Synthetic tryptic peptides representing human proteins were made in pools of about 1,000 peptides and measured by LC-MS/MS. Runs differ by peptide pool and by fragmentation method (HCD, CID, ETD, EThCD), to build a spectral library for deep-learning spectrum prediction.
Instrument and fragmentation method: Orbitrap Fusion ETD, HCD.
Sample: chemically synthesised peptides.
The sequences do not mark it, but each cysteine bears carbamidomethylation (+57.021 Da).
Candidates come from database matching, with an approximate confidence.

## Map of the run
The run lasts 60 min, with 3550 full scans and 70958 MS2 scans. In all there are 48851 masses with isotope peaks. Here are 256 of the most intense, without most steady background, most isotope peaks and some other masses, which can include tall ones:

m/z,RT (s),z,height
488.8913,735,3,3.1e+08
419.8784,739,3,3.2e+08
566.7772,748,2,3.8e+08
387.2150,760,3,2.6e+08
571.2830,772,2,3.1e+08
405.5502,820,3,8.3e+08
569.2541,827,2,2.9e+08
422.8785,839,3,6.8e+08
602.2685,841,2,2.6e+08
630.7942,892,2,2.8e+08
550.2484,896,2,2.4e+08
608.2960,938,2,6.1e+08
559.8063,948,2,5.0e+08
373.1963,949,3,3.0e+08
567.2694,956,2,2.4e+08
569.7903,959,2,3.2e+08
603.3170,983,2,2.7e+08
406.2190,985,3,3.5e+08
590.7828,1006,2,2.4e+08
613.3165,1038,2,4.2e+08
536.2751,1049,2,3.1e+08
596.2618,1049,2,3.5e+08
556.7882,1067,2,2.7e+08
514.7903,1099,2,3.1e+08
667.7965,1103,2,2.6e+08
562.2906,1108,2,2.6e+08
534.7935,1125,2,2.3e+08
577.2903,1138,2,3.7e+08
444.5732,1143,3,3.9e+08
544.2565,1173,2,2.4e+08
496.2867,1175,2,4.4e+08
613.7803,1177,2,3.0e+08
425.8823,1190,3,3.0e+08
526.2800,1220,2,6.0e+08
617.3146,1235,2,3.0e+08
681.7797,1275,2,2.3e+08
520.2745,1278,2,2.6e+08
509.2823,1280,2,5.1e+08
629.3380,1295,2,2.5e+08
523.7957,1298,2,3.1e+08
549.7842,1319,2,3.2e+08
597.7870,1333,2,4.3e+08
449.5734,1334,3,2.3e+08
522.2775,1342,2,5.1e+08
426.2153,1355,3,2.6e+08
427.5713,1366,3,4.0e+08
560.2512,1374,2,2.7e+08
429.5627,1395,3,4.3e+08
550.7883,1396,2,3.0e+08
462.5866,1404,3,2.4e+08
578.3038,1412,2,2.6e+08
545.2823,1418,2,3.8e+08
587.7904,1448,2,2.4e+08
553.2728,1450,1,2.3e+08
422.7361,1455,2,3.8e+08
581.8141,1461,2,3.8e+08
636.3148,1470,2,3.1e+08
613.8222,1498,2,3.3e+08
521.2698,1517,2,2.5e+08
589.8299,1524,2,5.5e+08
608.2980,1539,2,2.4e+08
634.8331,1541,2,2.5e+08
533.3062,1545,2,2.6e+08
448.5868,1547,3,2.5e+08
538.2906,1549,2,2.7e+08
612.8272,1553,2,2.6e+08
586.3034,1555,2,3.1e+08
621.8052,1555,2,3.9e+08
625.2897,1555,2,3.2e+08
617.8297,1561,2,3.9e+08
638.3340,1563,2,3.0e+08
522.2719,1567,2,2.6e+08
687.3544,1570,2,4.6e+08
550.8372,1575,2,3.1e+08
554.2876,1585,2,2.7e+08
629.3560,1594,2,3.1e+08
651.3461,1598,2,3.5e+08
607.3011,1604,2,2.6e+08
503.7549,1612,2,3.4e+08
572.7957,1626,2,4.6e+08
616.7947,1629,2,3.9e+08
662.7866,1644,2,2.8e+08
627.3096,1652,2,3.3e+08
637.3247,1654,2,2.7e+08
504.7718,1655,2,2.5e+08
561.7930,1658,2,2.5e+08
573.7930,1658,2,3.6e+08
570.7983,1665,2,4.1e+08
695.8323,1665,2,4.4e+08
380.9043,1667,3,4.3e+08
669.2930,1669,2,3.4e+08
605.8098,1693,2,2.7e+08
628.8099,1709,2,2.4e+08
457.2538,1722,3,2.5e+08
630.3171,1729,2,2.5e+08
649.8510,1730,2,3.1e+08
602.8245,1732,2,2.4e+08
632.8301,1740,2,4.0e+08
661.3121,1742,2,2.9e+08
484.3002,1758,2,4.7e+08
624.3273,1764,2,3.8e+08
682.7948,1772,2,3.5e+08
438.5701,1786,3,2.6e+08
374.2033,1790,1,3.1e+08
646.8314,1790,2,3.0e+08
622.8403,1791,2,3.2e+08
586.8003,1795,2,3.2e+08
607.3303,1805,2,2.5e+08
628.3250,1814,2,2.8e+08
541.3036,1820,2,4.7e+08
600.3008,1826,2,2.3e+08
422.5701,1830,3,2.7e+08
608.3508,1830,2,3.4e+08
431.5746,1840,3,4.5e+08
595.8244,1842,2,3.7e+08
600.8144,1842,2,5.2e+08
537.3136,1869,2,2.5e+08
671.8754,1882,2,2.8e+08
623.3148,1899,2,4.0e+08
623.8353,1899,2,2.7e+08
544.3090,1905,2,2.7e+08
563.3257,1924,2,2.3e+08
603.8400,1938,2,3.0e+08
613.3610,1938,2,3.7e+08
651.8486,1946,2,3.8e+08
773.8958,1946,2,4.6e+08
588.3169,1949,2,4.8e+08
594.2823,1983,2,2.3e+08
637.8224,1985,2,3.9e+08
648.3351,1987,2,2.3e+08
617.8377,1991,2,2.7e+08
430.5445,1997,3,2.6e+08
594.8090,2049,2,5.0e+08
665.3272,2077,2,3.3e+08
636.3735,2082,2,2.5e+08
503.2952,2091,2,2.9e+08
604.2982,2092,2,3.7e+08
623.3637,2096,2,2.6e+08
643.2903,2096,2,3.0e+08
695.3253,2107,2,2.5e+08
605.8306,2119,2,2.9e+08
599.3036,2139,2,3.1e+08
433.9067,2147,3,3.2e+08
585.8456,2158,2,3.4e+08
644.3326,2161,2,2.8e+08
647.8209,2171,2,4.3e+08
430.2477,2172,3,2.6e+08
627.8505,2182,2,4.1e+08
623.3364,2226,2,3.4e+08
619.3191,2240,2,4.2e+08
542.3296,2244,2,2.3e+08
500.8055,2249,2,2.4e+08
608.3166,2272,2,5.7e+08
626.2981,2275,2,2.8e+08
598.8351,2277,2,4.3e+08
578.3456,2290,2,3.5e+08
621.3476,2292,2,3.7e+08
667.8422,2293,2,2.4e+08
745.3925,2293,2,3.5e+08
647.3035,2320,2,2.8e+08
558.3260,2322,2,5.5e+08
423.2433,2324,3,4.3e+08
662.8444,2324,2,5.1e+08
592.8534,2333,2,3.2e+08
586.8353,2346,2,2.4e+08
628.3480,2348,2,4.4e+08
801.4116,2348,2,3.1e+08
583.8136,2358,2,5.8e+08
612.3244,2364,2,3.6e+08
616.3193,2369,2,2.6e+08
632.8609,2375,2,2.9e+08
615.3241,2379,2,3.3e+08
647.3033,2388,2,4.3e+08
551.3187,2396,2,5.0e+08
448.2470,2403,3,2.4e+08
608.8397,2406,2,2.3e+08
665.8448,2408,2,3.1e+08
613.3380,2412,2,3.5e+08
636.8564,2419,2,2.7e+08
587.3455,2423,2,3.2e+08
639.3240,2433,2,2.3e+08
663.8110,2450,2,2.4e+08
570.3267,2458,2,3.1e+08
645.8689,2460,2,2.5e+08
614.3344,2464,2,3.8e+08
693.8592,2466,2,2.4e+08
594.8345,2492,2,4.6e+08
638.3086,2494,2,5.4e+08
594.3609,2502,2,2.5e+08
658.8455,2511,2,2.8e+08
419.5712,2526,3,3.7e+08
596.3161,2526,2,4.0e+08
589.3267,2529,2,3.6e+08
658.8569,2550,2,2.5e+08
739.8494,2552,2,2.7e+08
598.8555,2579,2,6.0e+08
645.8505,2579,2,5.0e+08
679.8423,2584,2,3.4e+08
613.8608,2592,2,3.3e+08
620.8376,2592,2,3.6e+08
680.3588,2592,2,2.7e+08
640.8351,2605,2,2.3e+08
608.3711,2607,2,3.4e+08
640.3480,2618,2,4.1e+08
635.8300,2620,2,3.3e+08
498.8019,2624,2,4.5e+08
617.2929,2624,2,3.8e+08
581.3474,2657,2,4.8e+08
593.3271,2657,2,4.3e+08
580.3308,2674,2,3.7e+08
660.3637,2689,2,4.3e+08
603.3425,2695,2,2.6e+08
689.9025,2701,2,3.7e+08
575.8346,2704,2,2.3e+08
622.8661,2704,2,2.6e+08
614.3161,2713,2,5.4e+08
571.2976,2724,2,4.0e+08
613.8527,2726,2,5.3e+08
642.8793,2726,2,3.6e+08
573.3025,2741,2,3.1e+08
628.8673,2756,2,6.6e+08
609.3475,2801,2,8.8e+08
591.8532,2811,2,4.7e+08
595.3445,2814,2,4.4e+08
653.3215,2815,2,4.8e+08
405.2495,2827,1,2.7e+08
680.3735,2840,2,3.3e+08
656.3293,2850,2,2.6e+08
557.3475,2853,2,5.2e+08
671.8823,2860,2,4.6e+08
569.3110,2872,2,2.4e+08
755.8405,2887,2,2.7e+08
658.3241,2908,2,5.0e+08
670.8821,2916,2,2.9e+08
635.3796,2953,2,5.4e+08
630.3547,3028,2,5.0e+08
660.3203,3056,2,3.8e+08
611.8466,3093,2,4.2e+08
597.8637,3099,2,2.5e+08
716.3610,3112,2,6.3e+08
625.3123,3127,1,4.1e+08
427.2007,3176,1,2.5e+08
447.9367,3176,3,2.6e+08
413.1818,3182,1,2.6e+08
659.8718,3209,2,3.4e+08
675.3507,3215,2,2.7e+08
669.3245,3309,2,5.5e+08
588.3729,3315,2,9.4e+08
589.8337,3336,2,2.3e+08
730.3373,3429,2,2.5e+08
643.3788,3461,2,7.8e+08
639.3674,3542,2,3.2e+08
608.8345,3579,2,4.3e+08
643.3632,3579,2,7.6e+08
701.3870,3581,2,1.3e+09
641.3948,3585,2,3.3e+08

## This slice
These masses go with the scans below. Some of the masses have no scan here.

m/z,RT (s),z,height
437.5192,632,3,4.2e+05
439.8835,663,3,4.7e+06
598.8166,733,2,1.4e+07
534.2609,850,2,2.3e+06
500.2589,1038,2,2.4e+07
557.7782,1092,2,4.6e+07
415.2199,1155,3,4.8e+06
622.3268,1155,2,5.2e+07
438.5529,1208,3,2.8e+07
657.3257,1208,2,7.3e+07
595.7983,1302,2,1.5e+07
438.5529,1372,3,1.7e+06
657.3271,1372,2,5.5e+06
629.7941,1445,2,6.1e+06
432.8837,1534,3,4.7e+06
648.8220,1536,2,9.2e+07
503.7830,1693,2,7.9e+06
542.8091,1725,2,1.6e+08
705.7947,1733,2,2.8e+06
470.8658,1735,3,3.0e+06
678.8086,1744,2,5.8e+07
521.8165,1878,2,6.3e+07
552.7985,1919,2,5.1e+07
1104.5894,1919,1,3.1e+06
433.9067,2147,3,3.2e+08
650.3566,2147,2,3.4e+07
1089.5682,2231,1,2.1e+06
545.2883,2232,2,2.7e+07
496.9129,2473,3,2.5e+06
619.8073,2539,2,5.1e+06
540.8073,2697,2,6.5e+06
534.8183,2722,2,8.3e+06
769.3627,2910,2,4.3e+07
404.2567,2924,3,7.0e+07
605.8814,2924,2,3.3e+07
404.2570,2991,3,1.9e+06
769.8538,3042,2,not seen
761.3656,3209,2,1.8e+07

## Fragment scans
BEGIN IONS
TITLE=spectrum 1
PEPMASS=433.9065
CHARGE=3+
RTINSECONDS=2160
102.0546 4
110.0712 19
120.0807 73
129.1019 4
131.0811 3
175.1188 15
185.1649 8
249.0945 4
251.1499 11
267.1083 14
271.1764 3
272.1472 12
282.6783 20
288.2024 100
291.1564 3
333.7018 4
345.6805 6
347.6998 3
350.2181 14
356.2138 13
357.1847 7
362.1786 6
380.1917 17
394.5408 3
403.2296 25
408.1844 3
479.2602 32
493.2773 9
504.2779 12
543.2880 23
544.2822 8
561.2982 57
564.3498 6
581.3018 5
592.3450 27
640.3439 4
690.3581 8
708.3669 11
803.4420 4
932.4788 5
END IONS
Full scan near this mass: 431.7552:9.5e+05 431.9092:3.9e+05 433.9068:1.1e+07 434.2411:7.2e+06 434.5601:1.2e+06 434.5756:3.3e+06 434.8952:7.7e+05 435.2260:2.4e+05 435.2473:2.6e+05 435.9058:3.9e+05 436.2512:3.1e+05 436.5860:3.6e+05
Peptide: VLHELFGTDIR, probability 0.99
Explained peaks:
175.1188 y1 +R
288.2024 y2 +I
403.2296 y3 +D
504.2779 y4 +T
561.2982 y5 +G
708.3669 y6 +F
544.2822 y9++ +HEL
350.2181 b3 +VLH
479.2602 b4 +E
592.3450 b5 +L
271.1764 y2-NH3
543.2880 y5-H2O
272.1472 y5-H2O++
690.3581 y6-H2O
345.6805 y6-H2O++
803.4420 y7-H2O
932.4788 y8-H2O
185.1649 a2
564.3498 a5
249.0945 int HE-H2O
251.1499 int LH
267.1083 int HE
362.1786 int LHE-H2O
380.1917 int LHE
493.2773 int LHEL
102.0546 E immonium
110.0712 H immonium
120.0807 F immonium

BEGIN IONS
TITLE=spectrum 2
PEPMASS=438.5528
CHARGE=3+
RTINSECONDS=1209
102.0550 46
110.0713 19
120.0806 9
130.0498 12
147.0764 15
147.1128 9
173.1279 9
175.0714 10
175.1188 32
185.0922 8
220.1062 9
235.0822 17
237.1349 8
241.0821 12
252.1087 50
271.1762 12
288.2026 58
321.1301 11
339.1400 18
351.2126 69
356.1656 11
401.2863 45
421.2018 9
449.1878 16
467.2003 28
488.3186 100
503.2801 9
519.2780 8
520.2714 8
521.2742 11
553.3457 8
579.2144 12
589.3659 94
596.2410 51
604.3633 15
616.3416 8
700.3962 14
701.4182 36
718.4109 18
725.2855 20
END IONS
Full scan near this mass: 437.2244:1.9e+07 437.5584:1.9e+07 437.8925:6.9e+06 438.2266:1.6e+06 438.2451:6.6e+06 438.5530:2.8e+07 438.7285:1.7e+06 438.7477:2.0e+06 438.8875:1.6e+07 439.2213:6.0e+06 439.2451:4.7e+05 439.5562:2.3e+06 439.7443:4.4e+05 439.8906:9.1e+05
Peptide: NHSQEETSILR, probability 0.99
Explained peaks:
175.1188 y1 +R
288.2026 y2 +L
401.2863 y3 +I
488.3186 y4 +S
589.3659 y5 +T
718.4109 y6 +E
252.1087 b2 +NH
339.1400 b3 +S
467.2003 b4 +Q
596.2410 b5 +E
725.2855 b6 +E
271.1762 y2-NH3
700.3962 y6-H2O
235.0822 b2-NH3
321.1301 b3-H2O
449.1878 b4-H2O
579.2144 b5-NH3
102.0550 E immonium
110.0713 H immonium

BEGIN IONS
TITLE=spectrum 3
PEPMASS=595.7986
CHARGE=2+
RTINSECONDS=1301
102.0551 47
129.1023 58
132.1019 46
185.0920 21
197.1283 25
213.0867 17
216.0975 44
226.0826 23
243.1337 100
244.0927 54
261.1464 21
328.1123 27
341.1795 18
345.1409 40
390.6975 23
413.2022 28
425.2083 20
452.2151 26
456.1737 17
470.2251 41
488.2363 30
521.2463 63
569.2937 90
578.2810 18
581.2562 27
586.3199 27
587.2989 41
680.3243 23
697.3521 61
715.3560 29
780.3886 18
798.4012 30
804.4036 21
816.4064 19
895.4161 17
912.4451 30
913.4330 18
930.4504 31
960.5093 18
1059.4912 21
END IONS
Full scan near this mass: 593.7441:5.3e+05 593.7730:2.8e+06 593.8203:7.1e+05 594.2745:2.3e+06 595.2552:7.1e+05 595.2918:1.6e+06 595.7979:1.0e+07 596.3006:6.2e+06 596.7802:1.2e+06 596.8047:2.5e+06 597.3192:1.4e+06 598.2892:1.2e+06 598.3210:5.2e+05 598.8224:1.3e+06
Peptide: ETKEVQTNEL, probability 0.99
Explained peaks:
132.1019 y1 +L
261.1464 y2 +E
960.5093 y8
488.2363 b4
587.2989 b5 +V
715.3560 b6 +Q
816.4064 b7 +T
930.4504 b8 +N
1059.4912 b9 +E
243.1337 y2-H2O
213.0867 b2-H2O
341.1795 b3-H2O
470.2251 b4-H2O
569.2937 b5-H2O
697.3521 b6-H2O
798.4012 b7-H2O
912.4451 b8-H2O
913.4330 b8-NH3
521.2463 b9-H2O++
102.0551 a1
216.0975 int TN
226.0826 int NE-H2O
244.0927 int NE
345.1409 int TNE

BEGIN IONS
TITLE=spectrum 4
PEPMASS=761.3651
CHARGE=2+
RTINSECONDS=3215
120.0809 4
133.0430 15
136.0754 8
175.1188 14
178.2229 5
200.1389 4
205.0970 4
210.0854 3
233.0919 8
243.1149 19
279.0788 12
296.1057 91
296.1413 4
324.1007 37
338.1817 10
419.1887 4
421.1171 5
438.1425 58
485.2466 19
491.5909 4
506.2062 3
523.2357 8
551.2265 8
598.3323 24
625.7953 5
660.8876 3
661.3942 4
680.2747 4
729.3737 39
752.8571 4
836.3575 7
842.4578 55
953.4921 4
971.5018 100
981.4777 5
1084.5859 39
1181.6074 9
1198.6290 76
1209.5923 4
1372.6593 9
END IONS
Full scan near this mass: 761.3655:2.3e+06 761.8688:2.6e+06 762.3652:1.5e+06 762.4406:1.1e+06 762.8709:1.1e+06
Peptide: CYNIELMLFYR, probability 0.99
Explained peaks:
175.1188 y1 +R
338.1817 y2 +Y
485.2466 y3 +F
598.3323 y4 +L
729.3737 y5 +M
842.4578 y6 +L
971.5018 y7 +E
1084.5859 y8 +I
1198.6290 y9 +N
324.1007 b2 +CY
438.1425 b3 +N
551.2265 b4 +I
680.2747 b5 +E
953.4921 y7-H2O
1181.6074 y9-NH3
421.1171 b3-NH3
133.0430 a1
296.1057 a2
523.2357 a4
752.8571 precursor-NH3++
120.0809 F immonium
136.0754 Y immonium

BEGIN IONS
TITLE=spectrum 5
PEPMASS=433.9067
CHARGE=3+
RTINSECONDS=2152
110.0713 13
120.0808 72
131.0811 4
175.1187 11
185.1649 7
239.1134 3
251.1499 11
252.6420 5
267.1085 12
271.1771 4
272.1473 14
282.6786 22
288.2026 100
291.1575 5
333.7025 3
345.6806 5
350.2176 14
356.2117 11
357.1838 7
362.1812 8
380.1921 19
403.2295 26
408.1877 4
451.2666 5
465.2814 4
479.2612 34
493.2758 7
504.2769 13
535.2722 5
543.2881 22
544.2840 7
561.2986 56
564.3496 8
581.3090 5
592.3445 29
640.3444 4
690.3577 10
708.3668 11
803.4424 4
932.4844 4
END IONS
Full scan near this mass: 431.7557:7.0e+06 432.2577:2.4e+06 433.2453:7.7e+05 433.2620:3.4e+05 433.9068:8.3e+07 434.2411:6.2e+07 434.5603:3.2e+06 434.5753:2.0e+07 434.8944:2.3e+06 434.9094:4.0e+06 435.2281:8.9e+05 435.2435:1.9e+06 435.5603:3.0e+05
Same precursor as scan 1 and at about the same time. Shared peaks include scan 1's b5, y1, y2, y3, y4, y5, y6 and y9++.
Peptide: VLHELFGTDIR, probability 0.99
Explained peaks:
175.1187 y1 +R
288.2026 y2 +I
403.2295 y3 +D
504.2769 y4 +T
252.6420 y4++
561.2986 y5 +G
708.3668 y6 +F
544.2840 y9++ +HEL
350.2176 b3 +VLH
479.2612 b4 +E
592.3445 b5 +L
271.1771 y2-NH3
543.2881 y5-H2O
272.1473 y5-H2O++
690.3577 y6-H2O
345.6806 y6-H2O++
803.4424 y7-H2O
932.4844 y8-H2O
535.2722 y9-H2O++
185.1649 a2
451.2666 a4
564.3496 a5
239.1134 int HE-CO
251.1499 int LH
267.1085 int HE
362.1812 int LHE-H2O
380.1921 int LHE
493.2758 int LHEL
110.0713 H immonium
120.0808 F immonium

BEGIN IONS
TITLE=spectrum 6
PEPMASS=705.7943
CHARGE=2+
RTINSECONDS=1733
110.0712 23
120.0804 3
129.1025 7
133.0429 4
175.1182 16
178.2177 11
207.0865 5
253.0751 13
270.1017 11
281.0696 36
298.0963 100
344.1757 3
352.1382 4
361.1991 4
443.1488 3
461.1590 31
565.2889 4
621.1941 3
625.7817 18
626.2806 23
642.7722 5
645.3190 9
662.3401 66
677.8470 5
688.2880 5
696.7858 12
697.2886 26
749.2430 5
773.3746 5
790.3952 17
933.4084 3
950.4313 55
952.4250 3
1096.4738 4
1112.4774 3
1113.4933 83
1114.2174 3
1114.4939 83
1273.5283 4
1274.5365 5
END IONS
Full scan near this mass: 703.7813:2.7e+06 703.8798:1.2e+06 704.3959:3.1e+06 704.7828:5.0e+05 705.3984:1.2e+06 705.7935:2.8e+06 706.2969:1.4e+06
Peptide: CHYCQPGFWR, probability 0.99
Explained peaks:
175.1182 y1 +R
361.1991 y2 +W
565.2889 y4 +GF
662.3401 y5 +P
790.3952 y6 +Q
950.4313 y7 +C
1113.4933 y8 +Y
625.7817 y9++ +H
298.0963 b2 +CH
461.1590 b3 +Y
621.1941 b4 +C
749.2430 b5 +Q
344.1757 y2-NH3
645.3190 y5-NH3
773.3746 y6-NH3
933.4084 y7-NH3
1096.4738 y8-NH3
443.1488 b3-H2O
133.0429 a1
270.1017 a2
696.7858 precursor-H2O++
697.2886 precursor-NH3++
110.0712 H immonium
120.0804 F immonium
626.2806 y9++ iso1
1114.4939 y8 iso1

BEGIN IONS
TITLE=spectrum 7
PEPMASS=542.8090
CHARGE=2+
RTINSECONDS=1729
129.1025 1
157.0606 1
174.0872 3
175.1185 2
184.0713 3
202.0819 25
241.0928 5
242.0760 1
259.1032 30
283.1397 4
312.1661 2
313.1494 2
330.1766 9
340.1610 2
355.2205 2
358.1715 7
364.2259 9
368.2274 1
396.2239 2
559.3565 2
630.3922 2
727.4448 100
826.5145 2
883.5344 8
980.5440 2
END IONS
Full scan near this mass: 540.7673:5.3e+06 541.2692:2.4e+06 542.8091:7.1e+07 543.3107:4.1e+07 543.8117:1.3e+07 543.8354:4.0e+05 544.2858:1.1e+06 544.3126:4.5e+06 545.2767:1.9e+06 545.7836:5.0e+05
Peptide: NSGVPATLAVR, probability 0.99
Explained peaks:
175.1185 y1 +R
559.3565 y5
630.3922 y6 +A
727.4448 y7 +P
364.2259 y7++
826.5145 y8 +V
883.5344 y9 +G
202.0819 b2 +NS
259.1032 b3 +G
358.1715 b4 +V
355.2205 y7-H2O++
184.0713 b2-H2O
241.0928 b3-H2O
242.0760 b3-NH3
340.1610 b4-H2O
174.0872 a2
330.1766 a4

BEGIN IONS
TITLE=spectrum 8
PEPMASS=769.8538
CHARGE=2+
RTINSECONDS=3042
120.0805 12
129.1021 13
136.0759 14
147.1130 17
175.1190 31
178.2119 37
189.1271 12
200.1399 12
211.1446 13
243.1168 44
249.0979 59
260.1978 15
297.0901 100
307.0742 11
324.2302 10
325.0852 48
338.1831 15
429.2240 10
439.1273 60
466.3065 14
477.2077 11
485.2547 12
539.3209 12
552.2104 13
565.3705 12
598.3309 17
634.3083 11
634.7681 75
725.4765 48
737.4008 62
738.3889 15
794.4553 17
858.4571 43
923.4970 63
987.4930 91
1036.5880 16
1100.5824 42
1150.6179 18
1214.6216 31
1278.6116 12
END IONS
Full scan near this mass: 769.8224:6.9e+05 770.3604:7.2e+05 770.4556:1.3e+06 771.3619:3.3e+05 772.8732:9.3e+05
Peptide: unassigned

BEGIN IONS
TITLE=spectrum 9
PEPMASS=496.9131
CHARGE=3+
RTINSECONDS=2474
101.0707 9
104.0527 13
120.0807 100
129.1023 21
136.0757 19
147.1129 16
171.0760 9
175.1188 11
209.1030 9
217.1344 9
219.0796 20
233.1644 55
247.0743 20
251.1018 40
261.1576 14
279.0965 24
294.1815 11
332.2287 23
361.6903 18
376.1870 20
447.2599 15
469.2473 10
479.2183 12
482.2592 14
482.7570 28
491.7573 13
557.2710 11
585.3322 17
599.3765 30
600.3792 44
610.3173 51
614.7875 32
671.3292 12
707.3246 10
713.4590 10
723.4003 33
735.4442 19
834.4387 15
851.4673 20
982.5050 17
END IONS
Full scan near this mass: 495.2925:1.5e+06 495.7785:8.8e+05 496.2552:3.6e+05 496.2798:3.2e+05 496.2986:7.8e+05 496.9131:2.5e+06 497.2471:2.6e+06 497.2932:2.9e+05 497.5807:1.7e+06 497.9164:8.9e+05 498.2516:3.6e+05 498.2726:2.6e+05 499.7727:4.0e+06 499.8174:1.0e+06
Peptide: FLDMMQIYDGKK, probability 0.99
Explained peaks:
147.1129 y1 +K
332.2287 y3 +GK
447.2599 y4 +D
610.3173 y5 +Y
723.4003 y6 +I
851.4673 y7 +Q
982.5050 y8 +M
491.7573 y8++
557.2710 y9++ +M
614.7875 y10++ +D
671.3292 y11++ +L
261.1576 b2 +FL
376.1870 b3 +D
129.1023 y1-H2O
834.4387 y7-NH3
482.7570 y8-H2O++
233.1644 a2
219.0796 int DM-CO
247.0743 int DM
251.1018 int YD-CO
279.0965 int YD
101.0707 Q immonium
104.0527 M immonium
120.0807 F immonium
136.0757 Y immonium

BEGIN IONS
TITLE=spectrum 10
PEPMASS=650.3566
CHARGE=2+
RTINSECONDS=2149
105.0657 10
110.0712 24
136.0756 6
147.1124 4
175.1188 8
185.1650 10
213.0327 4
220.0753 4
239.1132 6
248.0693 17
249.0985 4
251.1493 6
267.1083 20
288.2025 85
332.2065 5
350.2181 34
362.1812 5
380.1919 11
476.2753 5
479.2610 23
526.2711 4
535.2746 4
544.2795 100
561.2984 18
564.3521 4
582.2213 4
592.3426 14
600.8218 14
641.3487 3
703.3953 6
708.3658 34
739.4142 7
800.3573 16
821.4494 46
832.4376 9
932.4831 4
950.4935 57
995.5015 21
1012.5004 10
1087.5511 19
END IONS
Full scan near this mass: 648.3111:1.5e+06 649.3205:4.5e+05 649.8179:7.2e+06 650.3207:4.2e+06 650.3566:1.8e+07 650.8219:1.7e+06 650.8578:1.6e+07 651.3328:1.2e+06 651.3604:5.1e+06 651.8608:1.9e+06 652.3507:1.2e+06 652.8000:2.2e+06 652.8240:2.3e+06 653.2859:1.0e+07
The same neutral mass as scan 5, at another charge and at about the same time. Recurring here: that scan's b3, b4, b5, y1, y2, y5, y6 and y9++.
Peptide: VLHELFGTDIR, probability 0.99
Explained peaks:
175.1188 y1 +R
288.2025 y2 +I
561.2984 y5 +GTD
708.3658 y6 +F
821.4494 y7 +L
950.4935 y8 +E
1087.5511 y9 +H
544.2795 y9++
600.8218 y10++ +L
350.2181 b3 +VLH
479.2610 b4 +E
592.3426 b5 +L
739.4142 b6 +F
1012.5004 b9 +GTD
932.4831 y8-H2O
535.2746 y9-H2O++
332.2065 b3-H2O
185.1650 a2
564.3521 a5
641.3487 precursor-H2O++
239.1132 int HE-CO
249.0985 int HE-H2O
251.1493 int LH
267.1083 int HE
362.1812 int LHE-H2O
380.1919 int LHE
110.0712 H immonium

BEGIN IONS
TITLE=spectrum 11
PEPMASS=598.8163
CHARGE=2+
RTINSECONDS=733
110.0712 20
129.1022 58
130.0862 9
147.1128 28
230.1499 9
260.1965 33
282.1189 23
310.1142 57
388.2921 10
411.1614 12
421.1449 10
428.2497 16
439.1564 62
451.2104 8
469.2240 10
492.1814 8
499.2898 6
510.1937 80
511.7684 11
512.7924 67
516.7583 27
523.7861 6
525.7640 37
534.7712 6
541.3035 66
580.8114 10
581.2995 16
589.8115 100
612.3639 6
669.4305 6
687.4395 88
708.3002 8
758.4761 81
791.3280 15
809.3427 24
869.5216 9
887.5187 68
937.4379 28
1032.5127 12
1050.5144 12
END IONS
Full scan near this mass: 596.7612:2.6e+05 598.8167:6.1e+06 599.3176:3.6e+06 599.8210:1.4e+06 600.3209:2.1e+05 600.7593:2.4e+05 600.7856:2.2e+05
Peptide: unassigned

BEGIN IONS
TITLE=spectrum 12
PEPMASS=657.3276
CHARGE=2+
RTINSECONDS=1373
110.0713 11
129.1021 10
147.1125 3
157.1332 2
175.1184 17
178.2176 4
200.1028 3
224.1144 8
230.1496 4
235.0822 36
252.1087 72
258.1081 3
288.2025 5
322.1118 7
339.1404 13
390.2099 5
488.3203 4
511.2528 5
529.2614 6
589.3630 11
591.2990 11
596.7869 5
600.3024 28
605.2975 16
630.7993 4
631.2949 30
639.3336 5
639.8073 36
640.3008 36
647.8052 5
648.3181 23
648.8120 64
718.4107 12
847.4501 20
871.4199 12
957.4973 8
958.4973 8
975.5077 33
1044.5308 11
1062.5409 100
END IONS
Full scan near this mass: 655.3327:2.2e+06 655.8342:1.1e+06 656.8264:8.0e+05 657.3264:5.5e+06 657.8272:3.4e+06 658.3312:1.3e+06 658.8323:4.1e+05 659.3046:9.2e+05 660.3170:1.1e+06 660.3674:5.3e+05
Same neutral mass as scan 2, in a different charge state, but 3 min later. The peaks in common include that scan's b2, b3, y1, y2, y4, y5 and y6.
Peptide: NHSQEETSILR, probability 0.99
Explained peaks:
175.1184 y1 +R
288.2025 y2 +L
488.3203 y4 +SI
589.3630 y5 +T
718.4107 y6 +E
847.4501 y7 +E
975.5077 y8 +Q
1062.5409 y9 +S
600.3024 y10++ +H
252.1087 b2 +NH
339.1404 b3 +S
957.4973 y8-H2O
1044.5308 y9-H2O
591.2990 y10-H2O++
235.0822 b2-NH3
322.1118 b3-NH3
224.1144 a2
648.3181 precursor-H2O++
648.8120 precursor-NH3++
258.1081 int QE
110.0713 H immonium
958.4973 y8-H2O iso1

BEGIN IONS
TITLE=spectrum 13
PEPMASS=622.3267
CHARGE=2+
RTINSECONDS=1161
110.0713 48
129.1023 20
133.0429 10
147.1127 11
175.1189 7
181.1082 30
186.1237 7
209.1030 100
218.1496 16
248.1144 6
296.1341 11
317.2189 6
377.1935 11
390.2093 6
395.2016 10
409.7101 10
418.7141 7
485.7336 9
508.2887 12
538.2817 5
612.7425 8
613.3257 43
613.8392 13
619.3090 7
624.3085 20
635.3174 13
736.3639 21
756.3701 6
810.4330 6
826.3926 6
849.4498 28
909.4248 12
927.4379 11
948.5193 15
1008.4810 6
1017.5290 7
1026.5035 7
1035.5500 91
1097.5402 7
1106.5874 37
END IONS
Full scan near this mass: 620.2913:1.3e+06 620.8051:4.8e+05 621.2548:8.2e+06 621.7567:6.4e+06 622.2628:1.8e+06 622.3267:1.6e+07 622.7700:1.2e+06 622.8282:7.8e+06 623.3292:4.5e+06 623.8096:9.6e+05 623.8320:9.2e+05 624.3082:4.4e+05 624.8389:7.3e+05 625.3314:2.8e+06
Peptide: HASVLTGCTVAK, probability 0.99
Explained peaks:
147.1127 y1 +K
218.1496 y2 +A
317.2189 y3 +V
635.3174 y6 +GCT
736.3639 y7 +T
849.4498 y8 +L
948.5193 y9 +V
1035.5500 y10 +S
1106.5874 y11 +A
209.1030 b2 +HA
296.1341 b3 +S
395.2016 b4 +V
508.2887 b5 +L
826.3926 b8 +TGC
927.4379 b9 +T
1026.5035 b10 +V
1097.5402 b11 +A
129.1023 y1-H2O
377.1935 b4-H2O
909.4248 b9-H2O
181.1082 a2
613.3257 precursor-H2O++
110.0713 H immonium
133.0429 C(cam) immonium

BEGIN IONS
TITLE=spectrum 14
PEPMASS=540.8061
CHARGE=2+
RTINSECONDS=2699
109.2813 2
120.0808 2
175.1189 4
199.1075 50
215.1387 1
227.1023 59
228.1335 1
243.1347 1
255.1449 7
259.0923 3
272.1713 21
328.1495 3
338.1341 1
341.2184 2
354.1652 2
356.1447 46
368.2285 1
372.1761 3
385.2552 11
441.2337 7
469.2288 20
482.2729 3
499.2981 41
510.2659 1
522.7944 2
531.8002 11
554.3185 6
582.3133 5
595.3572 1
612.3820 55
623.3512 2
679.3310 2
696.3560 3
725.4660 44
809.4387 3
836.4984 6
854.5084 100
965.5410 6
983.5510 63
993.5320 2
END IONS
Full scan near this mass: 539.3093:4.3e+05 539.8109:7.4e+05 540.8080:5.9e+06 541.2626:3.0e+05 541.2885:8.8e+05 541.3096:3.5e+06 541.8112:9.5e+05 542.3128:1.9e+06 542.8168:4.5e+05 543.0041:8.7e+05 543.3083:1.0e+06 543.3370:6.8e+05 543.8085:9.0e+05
Peptide: PEELLNLPR, probability 0.99
Explained peaks:
175.1189 y1 +R
272.1713 y2 +P
385.2552 y3 +L
499.2981 y4 +N
612.3820 y5 +L
725.4660 y6 +L
854.5084 y7 +E
983.5510 y8 +E
227.1023 b2 +PE
356.1447 b3 +E
469.2288 b4 +L
582.3133 b5 +L
696.3560 b6 +N
809.4387 b7 +L
255.1449 y2-NH3
368.2285 y3-NH3
482.2729 y4-NH3
595.3572 y5-NH3
836.4984 y7-H2O
965.5410 y8-H2O
338.1341 b3-H2O
679.3310 b6-NH3
199.1075 a2
328.1495 a3
441.2337 a4
554.3185 a5
531.8002 precursor-H2O++
215.1387 int EL-CO
228.1335 int LN
243.1347 int EL
259.0923 int EE
341.2184 int LLN
354.1652 int EEL-H2O
372.1761 int EEL

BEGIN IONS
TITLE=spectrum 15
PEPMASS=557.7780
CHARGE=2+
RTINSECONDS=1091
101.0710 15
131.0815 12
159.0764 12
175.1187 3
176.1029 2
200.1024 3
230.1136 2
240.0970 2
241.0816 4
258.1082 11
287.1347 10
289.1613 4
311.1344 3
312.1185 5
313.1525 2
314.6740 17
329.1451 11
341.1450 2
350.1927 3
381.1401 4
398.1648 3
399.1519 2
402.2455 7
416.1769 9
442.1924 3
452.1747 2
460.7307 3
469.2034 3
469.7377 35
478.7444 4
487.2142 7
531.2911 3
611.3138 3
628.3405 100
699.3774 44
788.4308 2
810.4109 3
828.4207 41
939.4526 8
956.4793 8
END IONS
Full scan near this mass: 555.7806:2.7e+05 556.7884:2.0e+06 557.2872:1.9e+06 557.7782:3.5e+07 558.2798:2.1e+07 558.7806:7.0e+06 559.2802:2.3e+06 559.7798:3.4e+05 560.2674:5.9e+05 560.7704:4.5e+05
Peptide: SAQEAPELNR, probability 0.99
Explained peaks:
175.1187 y1 +R
289.1613 y2 +N
402.2455 y3 +L
531.2911 y4 +E
628.3405 y5 +P
314.6740 y5++
699.3774 y6 +A
350.1927 y6++
828.4207 y7 +E
956.4793 y8 +Q
478.7444 y8++
159.0764 b2 +SA
287.1347 b3 +Q
416.1769 b4 +E
487.2142 b5 +A
611.3138 y5-NH3
810.4109 y7-H2O
939.4526 y8-NH3
469.7377 y8-H2O++
398.1648 b4-H2O
399.1519 b4-NH3
469.2034 b5-H2O
131.0815 a2
200.1024 int AQ
230.1136 int QE-CO
240.0970 int QE-H2O
258.1082 int QE
311.1344 int AQE-H2O
329.1451 int AQE
101.0710 Q immonium

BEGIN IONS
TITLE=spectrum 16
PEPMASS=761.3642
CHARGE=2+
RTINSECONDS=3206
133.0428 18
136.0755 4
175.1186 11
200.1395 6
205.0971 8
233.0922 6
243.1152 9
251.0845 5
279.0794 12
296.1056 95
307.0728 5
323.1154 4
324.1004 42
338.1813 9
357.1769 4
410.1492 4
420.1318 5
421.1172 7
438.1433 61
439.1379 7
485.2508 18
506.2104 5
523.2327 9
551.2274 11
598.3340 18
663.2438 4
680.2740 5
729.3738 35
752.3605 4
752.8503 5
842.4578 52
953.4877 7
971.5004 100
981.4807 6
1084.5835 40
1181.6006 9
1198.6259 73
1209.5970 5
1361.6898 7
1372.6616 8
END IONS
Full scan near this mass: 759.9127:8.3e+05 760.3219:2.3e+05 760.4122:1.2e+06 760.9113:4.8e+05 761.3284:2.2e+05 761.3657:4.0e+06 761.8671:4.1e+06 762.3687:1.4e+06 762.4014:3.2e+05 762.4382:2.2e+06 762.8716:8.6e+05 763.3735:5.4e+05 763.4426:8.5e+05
The same precursor as scan 4 and at about the same time. The peaks in common include scan 4's y2, y3, y4, y5, y6, y7, y8 and y9.
Peptide: CYNIELMLFYR, probability 0.99
Explained peaks:
175.1186 y1 +R
338.1813 y2 +Y
485.2508 y3 +F
598.3340 y4 +L
729.3738 y5 +M
842.4578 y6 +L
971.5004 y7 +E
1084.5835 y8 +I
1198.6259 y9 +N
1361.6898 y10 +Y
324.1004 b2 +CY
438.1433 b3 +N
551.2274 b4 +I
680.2740 b5 +E
953.4877 y7-H2O
1181.6006 y9-NH3
420.1318 b3-H2O
421.1172 b3-NH3
663.2438 b5-NH3
133.0428 a1
296.1056 a2
410.1492 a3
523.2327 a4
752.3605 precursor-H2O++
752.8503 precursor-NH3++
357.1769 int NIE
136.0755 Y immonium

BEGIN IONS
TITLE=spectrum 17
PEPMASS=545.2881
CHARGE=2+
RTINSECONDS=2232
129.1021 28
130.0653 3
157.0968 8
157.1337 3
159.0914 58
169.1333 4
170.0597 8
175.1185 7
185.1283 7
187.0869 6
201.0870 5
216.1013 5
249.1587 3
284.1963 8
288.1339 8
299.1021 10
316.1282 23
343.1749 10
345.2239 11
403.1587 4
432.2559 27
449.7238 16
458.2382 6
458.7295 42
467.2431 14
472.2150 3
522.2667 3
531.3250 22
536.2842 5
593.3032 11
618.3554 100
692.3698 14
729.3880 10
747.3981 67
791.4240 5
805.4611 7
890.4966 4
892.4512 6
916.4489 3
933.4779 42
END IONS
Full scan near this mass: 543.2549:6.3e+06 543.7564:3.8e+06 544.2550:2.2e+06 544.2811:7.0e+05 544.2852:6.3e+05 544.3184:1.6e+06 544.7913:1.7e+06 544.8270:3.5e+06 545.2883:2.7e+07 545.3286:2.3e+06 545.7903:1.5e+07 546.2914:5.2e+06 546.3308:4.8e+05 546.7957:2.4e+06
Peptide: GVWESVSGLR, probability 0.99
Explained peaks:
175.1185 y1 +R
345.2239 y3 +GL
432.2559 y4 +S
531.3250 y5 +V
618.3554 y6 +S
747.3981 y7 +E
933.4779 y8 +W
467.2431 y8++
157.0968 b2 +GV
343.1749 b3 +W
472.2150 b4 +E
729.3880 y7-H2O
916.4489 y8-NH3
458.2382 y8-H2O++
458.7295 y8-NH3++
129.1021 a2
536.2842 precursor-H2O++
288.1339 int WE-CO
316.1282 int WE
403.1587 int WES
159.0914 W immonium

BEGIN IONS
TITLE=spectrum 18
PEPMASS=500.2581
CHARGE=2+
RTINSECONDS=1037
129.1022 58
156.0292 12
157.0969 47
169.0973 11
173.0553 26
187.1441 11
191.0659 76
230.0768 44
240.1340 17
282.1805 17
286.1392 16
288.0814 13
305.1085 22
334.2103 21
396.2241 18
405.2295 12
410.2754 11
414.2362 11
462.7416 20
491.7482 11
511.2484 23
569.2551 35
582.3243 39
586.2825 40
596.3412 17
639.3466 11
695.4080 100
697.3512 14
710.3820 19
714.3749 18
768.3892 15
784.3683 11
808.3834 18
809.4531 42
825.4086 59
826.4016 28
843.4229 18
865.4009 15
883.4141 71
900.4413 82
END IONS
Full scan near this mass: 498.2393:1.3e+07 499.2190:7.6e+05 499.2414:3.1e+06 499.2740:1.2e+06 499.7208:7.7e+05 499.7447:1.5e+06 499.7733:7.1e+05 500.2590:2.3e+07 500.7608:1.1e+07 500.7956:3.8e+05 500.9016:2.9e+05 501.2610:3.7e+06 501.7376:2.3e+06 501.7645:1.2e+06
Peptide: VGEKPALNDG, probability 0.99
Explained peaks:
191.0659 y2 +DG
305.1085 y3 +N
586.2825 y6 +PAL
714.3749 y7 +K
843.4229 y8 +E
900.4413 y9 +G
157.0969 b2 +VG
286.1392 b3 +E
414.2362 b4 +K
582.3243 b6 +PA
695.4080 b7 +L
809.4531 b8 +N
405.2295 b8++
462.7416 b9++ +D
173.0553 y2-H2O
288.0814 y3-NH3
569.2551 y6-NH3
697.3512 y7-NH3
825.4086 y8-H2O
883.4141 y9-NH3
396.2241 b4-H2O
129.1022 a2
491.7482 precursor-NH3++
169.0973 int PA
230.0768 int ND
282.1805 int PAL
410.2754 int KPAL
511.2484 int PALND
826.4016 y8-H2O iso1

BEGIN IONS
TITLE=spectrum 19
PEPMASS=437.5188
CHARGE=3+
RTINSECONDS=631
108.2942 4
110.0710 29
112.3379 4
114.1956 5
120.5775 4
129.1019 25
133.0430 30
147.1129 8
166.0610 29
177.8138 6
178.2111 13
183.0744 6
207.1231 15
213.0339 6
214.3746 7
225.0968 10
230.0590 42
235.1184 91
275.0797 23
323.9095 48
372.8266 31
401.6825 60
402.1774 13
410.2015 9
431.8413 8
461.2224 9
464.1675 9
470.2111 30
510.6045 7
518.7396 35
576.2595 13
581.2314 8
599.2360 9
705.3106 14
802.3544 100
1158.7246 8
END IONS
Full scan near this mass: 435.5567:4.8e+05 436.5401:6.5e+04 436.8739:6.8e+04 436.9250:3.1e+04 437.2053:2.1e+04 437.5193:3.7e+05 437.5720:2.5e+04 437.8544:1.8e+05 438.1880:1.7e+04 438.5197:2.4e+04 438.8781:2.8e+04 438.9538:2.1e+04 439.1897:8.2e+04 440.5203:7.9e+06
Peptide: CNPHPEDEQGK, probability 0.99
Explained peaks:
147.1129 y1 +K
576.2595 y5
705.3106 y6 +E
802.3544 y7 +P
401.6825 y7++
470.2111 y8++ +H
518.7396 y9++ +P
275.0797 b2 +CN
129.1019 y1-H2O
133.0430 a1
431.8413 precursor-NH3+++
207.1231 int PH-CO
235.1184 int PH
599.2360 int PEDEQ
110.0710 H immonium
402.1774 y7++ iso1

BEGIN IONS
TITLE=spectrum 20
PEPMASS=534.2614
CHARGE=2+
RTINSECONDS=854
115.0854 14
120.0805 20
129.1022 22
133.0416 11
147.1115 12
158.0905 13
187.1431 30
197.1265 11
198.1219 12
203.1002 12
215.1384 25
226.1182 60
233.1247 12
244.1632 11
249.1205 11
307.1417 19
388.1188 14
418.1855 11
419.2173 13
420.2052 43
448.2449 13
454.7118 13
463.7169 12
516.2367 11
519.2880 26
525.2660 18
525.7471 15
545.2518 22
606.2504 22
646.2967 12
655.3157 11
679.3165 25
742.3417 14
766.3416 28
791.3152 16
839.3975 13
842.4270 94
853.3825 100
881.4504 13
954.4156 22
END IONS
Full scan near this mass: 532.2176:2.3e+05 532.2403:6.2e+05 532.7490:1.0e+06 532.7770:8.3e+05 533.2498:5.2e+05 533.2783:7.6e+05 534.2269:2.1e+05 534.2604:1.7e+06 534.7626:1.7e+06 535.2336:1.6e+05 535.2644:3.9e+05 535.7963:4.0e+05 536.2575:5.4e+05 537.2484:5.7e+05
Peptide: not identified

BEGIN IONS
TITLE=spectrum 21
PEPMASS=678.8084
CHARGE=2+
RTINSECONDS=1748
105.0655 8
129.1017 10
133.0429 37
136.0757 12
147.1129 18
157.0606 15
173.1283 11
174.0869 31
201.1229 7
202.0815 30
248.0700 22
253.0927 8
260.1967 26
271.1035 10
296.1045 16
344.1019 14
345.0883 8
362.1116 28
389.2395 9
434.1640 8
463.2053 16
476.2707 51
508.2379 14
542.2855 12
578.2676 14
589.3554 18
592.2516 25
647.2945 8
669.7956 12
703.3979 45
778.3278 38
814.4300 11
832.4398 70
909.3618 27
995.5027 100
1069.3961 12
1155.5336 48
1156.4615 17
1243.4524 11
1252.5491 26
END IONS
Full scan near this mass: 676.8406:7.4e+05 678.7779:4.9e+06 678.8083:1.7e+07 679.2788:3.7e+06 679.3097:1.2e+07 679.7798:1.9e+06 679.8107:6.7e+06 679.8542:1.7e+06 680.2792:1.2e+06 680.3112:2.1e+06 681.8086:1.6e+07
Peptide: NSCYENISELK, probability 0.99
Explained peaks:
147.1129 y1 +K
260.1967 y2 +L
389.2395 y3 +E
476.2707 y4 +S
589.3554 y5 +I
703.3979 y6 +N
832.4398 y7 +E
995.5027 y8 +Y
1155.5336 y9 +C
578.2676 y9++
202.0815 b2 +NS
362.1116 b3 +C
129.1017 y1-H2O
814.4300 y7-H2O
344.1019 b3-H2O
345.0883 b3-NH3
174.0869 a2
669.7956 precursor-H2O++
173.1283 int IS-CO
201.1229 int IS
248.0700 int SC
133.0429 C(cam) immonium
136.0757 Y immonium

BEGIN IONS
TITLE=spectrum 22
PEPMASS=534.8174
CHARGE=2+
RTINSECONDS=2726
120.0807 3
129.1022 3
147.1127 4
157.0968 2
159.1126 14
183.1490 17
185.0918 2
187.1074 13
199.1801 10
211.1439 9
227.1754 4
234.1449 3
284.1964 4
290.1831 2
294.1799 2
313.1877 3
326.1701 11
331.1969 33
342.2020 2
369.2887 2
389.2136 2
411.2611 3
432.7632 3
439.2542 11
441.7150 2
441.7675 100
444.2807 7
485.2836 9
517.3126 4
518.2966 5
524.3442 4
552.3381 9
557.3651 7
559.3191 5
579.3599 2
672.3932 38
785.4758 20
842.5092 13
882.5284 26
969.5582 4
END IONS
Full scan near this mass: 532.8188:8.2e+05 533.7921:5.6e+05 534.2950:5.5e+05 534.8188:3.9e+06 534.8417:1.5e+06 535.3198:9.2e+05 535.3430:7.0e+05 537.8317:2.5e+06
Peptide: VSPLDLLPSK, probability 0.99
Explained peaks:
147.1127 y1 +K
234.1449 y2 +S
331.1969 y3 +P
444.2807 y4 +L
557.3651 y5 +L
672.3932 y6 +D
785.4758 y7 +L
882.5284 y8 +P
441.7675 y8++
969.5582 y9 +S
485.2836 y9++
187.1074 b2 +VS
129.1022 y1-H2O
313.1877 y3-H2O
432.7632 y8-H2O++
159.1126 a2
157.0968 int SP-CO
183.1490 int PL-CO
185.0918 int SP
199.1801 int LL-CO
211.1439 int PL
227.1754 int LL
326.1701 int PLD
342.2020 int LDL
411.2611 int LLPS
439.2542 int PLDL
552.3381 int PLDLL

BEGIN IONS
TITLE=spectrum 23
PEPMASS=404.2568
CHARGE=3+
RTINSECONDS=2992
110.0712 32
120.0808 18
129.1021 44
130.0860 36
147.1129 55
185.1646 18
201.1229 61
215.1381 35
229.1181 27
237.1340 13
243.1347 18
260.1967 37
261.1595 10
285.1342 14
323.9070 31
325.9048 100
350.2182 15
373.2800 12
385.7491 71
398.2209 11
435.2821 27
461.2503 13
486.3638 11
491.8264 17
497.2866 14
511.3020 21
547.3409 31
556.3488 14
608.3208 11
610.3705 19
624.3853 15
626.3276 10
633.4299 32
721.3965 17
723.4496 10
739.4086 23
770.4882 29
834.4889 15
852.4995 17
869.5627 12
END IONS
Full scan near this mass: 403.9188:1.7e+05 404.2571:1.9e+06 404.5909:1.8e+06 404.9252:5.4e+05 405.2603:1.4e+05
Peptide: VELVHFLLLK, probability 0.99
Explained peaks:
147.1129 y1 +K
260.1967 y2 +L
373.2800 y3 +L
486.3638 y4 +L
633.4299 y5 +F
770.4882 y6 +H
385.7491 y6++
869.5627 y7 +V
435.2821 y7++
491.8264 y8++ +L
556.3488 y9++ +E
229.1181 b2 +VE
129.1021 y1-H2O
130.0860 y1-NH3
547.3409 y9-H2O++
201.1229 a2
215.1381 int EL-CO
237.1340 int VH
243.1347 int EL
261.1595 int FL
285.1342 int HF
350.2182 int LVH
398.2209 int HFL
497.2866 int LVHF
511.3020 int HFLL
110.0712 H immonium
120.0808 F immonium

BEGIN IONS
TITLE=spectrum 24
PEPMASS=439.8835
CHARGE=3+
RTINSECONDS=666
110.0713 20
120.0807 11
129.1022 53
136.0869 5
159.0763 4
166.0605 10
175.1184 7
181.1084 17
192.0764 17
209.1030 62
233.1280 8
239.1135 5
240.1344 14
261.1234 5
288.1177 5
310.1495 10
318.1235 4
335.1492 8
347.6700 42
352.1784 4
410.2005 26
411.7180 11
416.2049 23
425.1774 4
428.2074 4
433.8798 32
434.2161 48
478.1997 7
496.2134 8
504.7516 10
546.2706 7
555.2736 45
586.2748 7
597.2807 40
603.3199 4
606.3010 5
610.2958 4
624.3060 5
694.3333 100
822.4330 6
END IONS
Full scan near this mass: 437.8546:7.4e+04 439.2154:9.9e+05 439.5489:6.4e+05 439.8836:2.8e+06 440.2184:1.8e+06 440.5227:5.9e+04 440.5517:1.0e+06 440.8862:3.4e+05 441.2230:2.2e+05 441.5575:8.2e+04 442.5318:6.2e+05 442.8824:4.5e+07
Peptide: AHTGEKPYVCR, probability 0.99
Explained peaks:
175.1184 y1 +R
335.1492 y2 +C
434.2161 y3 +V
597.2807 y4 +Y
694.3333 y5 +P
347.6700 y5++
822.4330 y6 +K
411.7180 y6++
504.7516 y8++ +GE
555.2736 y9++ +T
209.1030 b2 +AH
310.1495 b3 +T
496.2134 b5 +GE
624.3060 b6 +K
318.1235 y2-NH3
416.2049 y3-H2O
546.2706 y9-H2O++
478.1997 b5-H2O
606.3010 b6-H2O
352.1784 b7-H2O++
181.1084 a2
433.8798 precursor-H2O+++
159.0763 int TG
233.1280 int PY-CO
239.1135 int HT
261.1234 int PY
288.1177 int TGE
425.1774 int HTGE
110.0713 H immonium

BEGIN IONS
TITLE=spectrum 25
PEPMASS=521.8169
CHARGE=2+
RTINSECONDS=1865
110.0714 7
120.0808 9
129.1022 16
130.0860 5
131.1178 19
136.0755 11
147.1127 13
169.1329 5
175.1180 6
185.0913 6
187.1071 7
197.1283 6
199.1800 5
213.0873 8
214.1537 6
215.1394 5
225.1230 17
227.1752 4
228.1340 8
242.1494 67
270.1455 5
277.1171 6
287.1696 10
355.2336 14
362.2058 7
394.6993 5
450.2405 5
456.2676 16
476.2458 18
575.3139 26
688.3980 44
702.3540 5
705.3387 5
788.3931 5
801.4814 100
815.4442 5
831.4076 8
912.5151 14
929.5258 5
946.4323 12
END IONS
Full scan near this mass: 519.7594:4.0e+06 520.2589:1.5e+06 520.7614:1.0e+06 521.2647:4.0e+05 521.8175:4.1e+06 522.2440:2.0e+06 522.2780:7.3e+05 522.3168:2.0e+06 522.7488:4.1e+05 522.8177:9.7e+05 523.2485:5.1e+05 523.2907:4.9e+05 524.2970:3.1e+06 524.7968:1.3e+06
Peptide: no peptide assigned

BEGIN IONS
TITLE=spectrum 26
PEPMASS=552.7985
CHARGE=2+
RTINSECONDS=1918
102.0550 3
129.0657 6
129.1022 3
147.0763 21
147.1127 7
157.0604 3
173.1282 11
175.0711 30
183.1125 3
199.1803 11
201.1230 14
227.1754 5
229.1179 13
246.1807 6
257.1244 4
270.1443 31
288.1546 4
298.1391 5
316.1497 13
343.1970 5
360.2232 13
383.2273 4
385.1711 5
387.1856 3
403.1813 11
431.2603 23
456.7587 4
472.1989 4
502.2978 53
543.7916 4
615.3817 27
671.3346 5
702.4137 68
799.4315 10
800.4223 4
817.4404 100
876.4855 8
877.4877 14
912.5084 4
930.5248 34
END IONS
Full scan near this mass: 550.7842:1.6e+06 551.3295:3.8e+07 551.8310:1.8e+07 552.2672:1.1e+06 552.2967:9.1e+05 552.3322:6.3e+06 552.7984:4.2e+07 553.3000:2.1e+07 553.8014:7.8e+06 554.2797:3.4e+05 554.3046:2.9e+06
Peptide: SSLDSLAANVK, probability 0.99
Explained peaks:
147.1127 y1 +K
246.1807 y2 +V
360.2232 y3 +N
431.2603 y4 +A
502.2978 y5 +A
615.3817 y6 +L
702.4137 y7 +S
817.4404 y8 +D
930.5248 y9 +L
175.0711 b2 +SS
288.1546 b3 +L
403.1813 b4 +D
129.1022 y1-H2O
343.1970 y3-NH3
799.4315 y8-H2O
912.5084 y9-H2O
456.7587 y9-H2O++
157.0604 b2-H2O
270.1443 b3-H2O
385.1711 b4-H2O
472.1989 b5-H2O
147.0763 a2
543.7916 precursor-H2O++
173.1282 int SL-CO
183.1125 int SL-H2O
201.1230 int SL
229.1179 int LD
257.1244 int AAN
298.1391 int SLD-H2O
316.1497 int SLD
387.1856 int DSLA
800.4223 y8-H2O iso1

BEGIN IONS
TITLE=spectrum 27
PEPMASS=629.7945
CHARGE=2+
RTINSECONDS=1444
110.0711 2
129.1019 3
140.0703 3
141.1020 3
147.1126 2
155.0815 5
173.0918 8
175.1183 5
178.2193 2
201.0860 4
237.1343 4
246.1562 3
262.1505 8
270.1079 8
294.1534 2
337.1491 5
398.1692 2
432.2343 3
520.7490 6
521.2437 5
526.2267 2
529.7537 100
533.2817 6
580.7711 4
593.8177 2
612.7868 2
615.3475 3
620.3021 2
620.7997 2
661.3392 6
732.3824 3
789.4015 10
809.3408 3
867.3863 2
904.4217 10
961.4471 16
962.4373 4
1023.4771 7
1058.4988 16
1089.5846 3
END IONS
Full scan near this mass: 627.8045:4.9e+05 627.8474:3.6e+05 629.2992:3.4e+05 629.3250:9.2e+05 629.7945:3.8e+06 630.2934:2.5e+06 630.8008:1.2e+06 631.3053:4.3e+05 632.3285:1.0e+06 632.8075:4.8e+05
Peptide: AEPGDGAQTWAR, probability 0.99
Explained peaks:
175.1183 y1 +R
246.1562 y2 +A
432.2343 y3 +W
533.2817 y4 +T
661.3392 y5 +Q
732.3824 y6 +A
789.4015 y7 +G
904.4217 y8 +D
961.4471 y9 +G
1058.4988 y10 +P
529.7537 y10++
201.0860 b2 +AE
520.7490 y10-H2O++
521.2437 y10-NH3++
337.1491 b4-H2O
809.3408 b9-H2O
173.0918 a2
155.0815 int PG
270.1079 int PGD
398.1692 int PGDGA
526.2267 int PGDGAQ
962.4373 y9 iso1

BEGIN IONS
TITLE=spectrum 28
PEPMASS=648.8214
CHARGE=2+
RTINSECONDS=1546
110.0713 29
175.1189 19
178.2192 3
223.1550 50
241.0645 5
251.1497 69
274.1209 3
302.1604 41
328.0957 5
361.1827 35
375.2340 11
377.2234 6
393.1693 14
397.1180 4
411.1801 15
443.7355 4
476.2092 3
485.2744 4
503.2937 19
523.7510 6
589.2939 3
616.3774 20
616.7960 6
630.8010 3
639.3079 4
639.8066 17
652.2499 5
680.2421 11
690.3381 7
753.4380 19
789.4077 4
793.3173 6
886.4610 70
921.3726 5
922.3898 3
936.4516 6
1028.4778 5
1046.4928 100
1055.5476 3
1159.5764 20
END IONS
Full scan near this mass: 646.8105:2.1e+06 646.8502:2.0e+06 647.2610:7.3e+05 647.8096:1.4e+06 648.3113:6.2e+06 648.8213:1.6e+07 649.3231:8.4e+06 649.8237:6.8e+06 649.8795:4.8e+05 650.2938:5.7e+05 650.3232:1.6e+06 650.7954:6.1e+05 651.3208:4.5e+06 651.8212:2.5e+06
Peptide: HLCPVTLDGER, probability 0.99
Explained peaks:
175.1189 y1 +R
361.1827 y3 +GE
476.2092 y4 +D
589.2939 y5 +L
690.3381 y6 +T
789.4077 y7 +V
886.4610 y8 +P
443.7355 y8++
1046.4928 y9 +C
523.7510 y9++
1159.5764 y10 +L
251.1497 b2 +HL
411.1801 b3 +C
936.4516 b8
1028.4778 y9-H2O
393.1693 b3-H2O
223.1550 a2
274.1209 int LC
110.0713 H immonium

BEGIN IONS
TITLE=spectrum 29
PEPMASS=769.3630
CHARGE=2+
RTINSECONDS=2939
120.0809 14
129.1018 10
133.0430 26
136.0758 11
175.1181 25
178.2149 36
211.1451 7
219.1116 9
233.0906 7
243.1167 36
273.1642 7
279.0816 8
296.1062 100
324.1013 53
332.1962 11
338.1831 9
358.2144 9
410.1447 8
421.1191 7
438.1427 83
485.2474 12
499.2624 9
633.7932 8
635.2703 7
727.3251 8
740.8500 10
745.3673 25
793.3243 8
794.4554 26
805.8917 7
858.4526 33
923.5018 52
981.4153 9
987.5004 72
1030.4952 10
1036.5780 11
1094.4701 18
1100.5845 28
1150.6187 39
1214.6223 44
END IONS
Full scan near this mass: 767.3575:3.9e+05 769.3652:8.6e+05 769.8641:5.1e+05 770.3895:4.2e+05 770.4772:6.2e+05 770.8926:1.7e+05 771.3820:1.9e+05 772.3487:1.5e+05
Compared with scan 4, this peptide measures about 16.00 Da heavier. The peaks in common include scan 4's b2, b3, y1, y2 and y3. Shifted by that mass: that scan's y5 to 745.3673, y6 to 858.4526, y7 to 987.5004, y8 to 1100.5845, y9 to 1214.6223.
Peptide: CYNIELM(+15.99)LFYR, probability 0.99
Explained peaks:
175.1181 y1 +R
338.1831 y2 +Y
485.2474 y3 +F
745.3673 y5 +M(+15.99)L
858.4526 y6 +L
987.5004 y7 +E
1100.5845 y8 +I
1214.6223 y9 +N
324.1013 b2 +CY
438.1427 b3 +N
794.4554 y6-CH4SO
923.5018 y7-CH4SO
1036.5780 y8-CH4SO
1150.6187 y9-CH4SO
421.1191 b3-NH3
133.0430 a1
296.1062 a2
410.1447 a3
120.0809 F immonium
136.0758 Y immonium

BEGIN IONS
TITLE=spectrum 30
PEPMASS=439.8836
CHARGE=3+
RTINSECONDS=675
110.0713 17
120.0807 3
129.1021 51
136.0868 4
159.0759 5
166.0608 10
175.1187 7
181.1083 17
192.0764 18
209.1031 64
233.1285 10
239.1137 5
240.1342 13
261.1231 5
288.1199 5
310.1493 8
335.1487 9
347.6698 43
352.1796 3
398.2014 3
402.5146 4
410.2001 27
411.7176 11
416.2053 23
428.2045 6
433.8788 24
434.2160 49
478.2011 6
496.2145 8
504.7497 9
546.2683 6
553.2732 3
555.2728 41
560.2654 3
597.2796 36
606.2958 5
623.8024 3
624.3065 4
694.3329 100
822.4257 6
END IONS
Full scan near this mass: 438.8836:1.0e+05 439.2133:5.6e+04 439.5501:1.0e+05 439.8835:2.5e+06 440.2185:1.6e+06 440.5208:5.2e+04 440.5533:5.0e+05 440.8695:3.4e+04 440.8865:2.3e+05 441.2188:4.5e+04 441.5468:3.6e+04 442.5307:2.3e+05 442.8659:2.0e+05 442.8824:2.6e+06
The same precursor as scan 24 and at about the same time. Recurring here: scan 24's y3, y4, y5, y5++, y6, y6++, y8++ and y9++.
Peptide: AHTGEKPYVCR, probability 0.99
Explained peaks:
175.1187 y1 +R
335.1487 y2 +C
434.2160 y3 +V
597.2796 y4 +Y
694.3329 y5 +P
347.6698 y5++
822.4257 y6 +K
411.7176 y6++
504.7497 y8++ +GE
555.2728 y9++ +T
623.8024 y10++ +H
209.1031 b2 +AH
310.1493 b3 +T
496.2145 b5 +GE
624.3065 b6 +K
416.2053 y3-H2O
546.2683 y9-H2O++
478.2011 b5-H2O
606.2958 b6-H2O
352.1796 b7-H2O++
181.1083 a2
433.8788 precursor-H2O+++
159.0759 int TG
233.1285 int PY-CO
239.1137 int HT
261.1231 int PY
288.1199 int TGE
110.0713 H immonium

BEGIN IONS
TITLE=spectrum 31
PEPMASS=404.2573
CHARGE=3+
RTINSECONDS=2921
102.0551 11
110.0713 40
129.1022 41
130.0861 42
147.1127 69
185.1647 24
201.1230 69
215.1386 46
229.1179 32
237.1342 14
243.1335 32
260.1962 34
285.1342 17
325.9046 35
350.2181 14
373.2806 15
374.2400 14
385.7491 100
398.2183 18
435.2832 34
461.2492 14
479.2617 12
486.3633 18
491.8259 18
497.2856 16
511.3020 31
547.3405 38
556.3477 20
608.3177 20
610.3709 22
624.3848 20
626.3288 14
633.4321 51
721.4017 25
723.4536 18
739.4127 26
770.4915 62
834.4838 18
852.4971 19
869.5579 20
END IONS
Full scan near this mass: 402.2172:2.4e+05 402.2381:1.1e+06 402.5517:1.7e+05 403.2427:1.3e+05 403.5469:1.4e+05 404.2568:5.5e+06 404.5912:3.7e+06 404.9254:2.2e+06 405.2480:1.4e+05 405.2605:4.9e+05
The same precursor as scan 23. Shared peaks include scan 23's y4, y5, y6, y6++, y7, y7++, y8++ and y9++.
Peptide: VELVHFLLLK, probability 0.99
Explained peaks:
147.1127 y1 +K
260.1962 y2 +L
373.2806 y3 +L
486.3633 y4 +L
633.4321 y5 +F
770.4915 y6 +H
385.7491 y6++
869.5579 y7 +V
435.2832 y7++
491.8259 y8++ +L
556.3477 y9++ +E
229.1179 b2 +VE
129.1022 y1-H2O
130.0861 y1-NH3
547.3405 y9-H2O++
201.1230 a2
215.1386 int EL-CO
237.1342 int VH
243.1335 int EL
285.1342 int HF
350.2181 int LVH
374.2400 int FLL
398.2183 int HFL
479.2617 int ELVH
497.2856 int LVHF
511.3020 int HFLL
102.0551 E immonium
110.0713 H immonium

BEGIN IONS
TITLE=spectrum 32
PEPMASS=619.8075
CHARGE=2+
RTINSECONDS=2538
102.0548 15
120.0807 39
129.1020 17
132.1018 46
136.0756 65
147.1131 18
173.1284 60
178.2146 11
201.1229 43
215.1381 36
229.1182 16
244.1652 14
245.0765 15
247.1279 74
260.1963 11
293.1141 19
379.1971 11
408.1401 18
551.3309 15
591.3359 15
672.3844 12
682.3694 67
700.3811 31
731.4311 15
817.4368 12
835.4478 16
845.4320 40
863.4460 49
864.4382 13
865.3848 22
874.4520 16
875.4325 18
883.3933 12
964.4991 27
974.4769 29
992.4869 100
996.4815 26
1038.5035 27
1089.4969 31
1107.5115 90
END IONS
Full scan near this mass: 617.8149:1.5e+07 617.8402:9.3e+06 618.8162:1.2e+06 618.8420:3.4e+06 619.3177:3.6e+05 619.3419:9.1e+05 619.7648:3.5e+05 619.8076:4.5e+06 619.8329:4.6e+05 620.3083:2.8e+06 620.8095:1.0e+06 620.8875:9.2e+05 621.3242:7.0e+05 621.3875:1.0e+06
Peptide: ELLRGMYEDL, probability 0.99
Explained peaks:
132.1018 y1 +L
247.1279 y2 +D
883.3933 y7
996.4815 y8 +L
700.3811 b6
863.4460 b7 +Y
992.4869 b8 +E
1107.5115 b9 +D
229.1182 y2-H2O
865.3848 y7-H2O
551.3309 b5-H2O
682.3694 b6-H2O
845.4320 b7-H2O
974.4769 b8-H2O
1089.4969 b9-H2O
102.0548 a1
215.1381 a2
672.3844 a6
835.4478 a7
964.4991 a8
245.0765 int ED
293.1141 int YE
408.1401 int YED
136.0756 Y immonium
864.4382 b7 iso1

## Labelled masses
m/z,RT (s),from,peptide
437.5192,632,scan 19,CNPHPEDEQGK
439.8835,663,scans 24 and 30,AHTGEKPYVCR
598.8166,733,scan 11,unknown
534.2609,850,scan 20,unknown
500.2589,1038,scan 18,VGEKPALNDG
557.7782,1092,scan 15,SAQEAPELNR
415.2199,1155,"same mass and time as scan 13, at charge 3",HASVLTGCTVAK
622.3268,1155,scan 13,HASVLTGCTVAK
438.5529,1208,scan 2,NHSQEETSILR
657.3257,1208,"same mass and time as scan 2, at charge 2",NHSQEETSILR
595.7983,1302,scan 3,ETKEVQTNEL
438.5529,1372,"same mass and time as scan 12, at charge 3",NHSQEETSILR
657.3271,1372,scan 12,NHSQEETSILR
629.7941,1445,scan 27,AEPGDGAQTWAR
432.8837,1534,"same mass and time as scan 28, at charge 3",HLCPVTLDGER
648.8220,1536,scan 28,HLCPVTLDGER
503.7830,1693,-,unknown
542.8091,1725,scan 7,NSGVPATLAVR
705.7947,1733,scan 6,CHYCQPGFWR
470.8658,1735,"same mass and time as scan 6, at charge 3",CHYCQPGFWR
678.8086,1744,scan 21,NSCYENISELK
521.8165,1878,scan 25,unknown
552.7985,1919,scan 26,SSLDSLAANVK
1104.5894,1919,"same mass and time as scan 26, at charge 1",SSLDSLAANVK
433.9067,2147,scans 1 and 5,VLHELFGTDIR
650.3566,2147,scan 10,VLHELFGTDIR
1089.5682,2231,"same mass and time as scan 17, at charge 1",GVWESVSGLR
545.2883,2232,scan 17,GVWESVSGLR
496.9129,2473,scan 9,FLDMMQIYDGKK
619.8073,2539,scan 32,ELLRGMYEDL
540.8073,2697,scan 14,PEELLNLPR
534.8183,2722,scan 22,VSPLDLLPSK
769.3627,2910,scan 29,CYNIELM(+15.99)LFYR
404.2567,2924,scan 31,VELVHFLLLK
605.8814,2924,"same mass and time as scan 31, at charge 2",VELVHFLLLK
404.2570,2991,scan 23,VELVHFLLLK
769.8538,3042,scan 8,unknown
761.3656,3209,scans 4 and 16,CYNIELMLFYR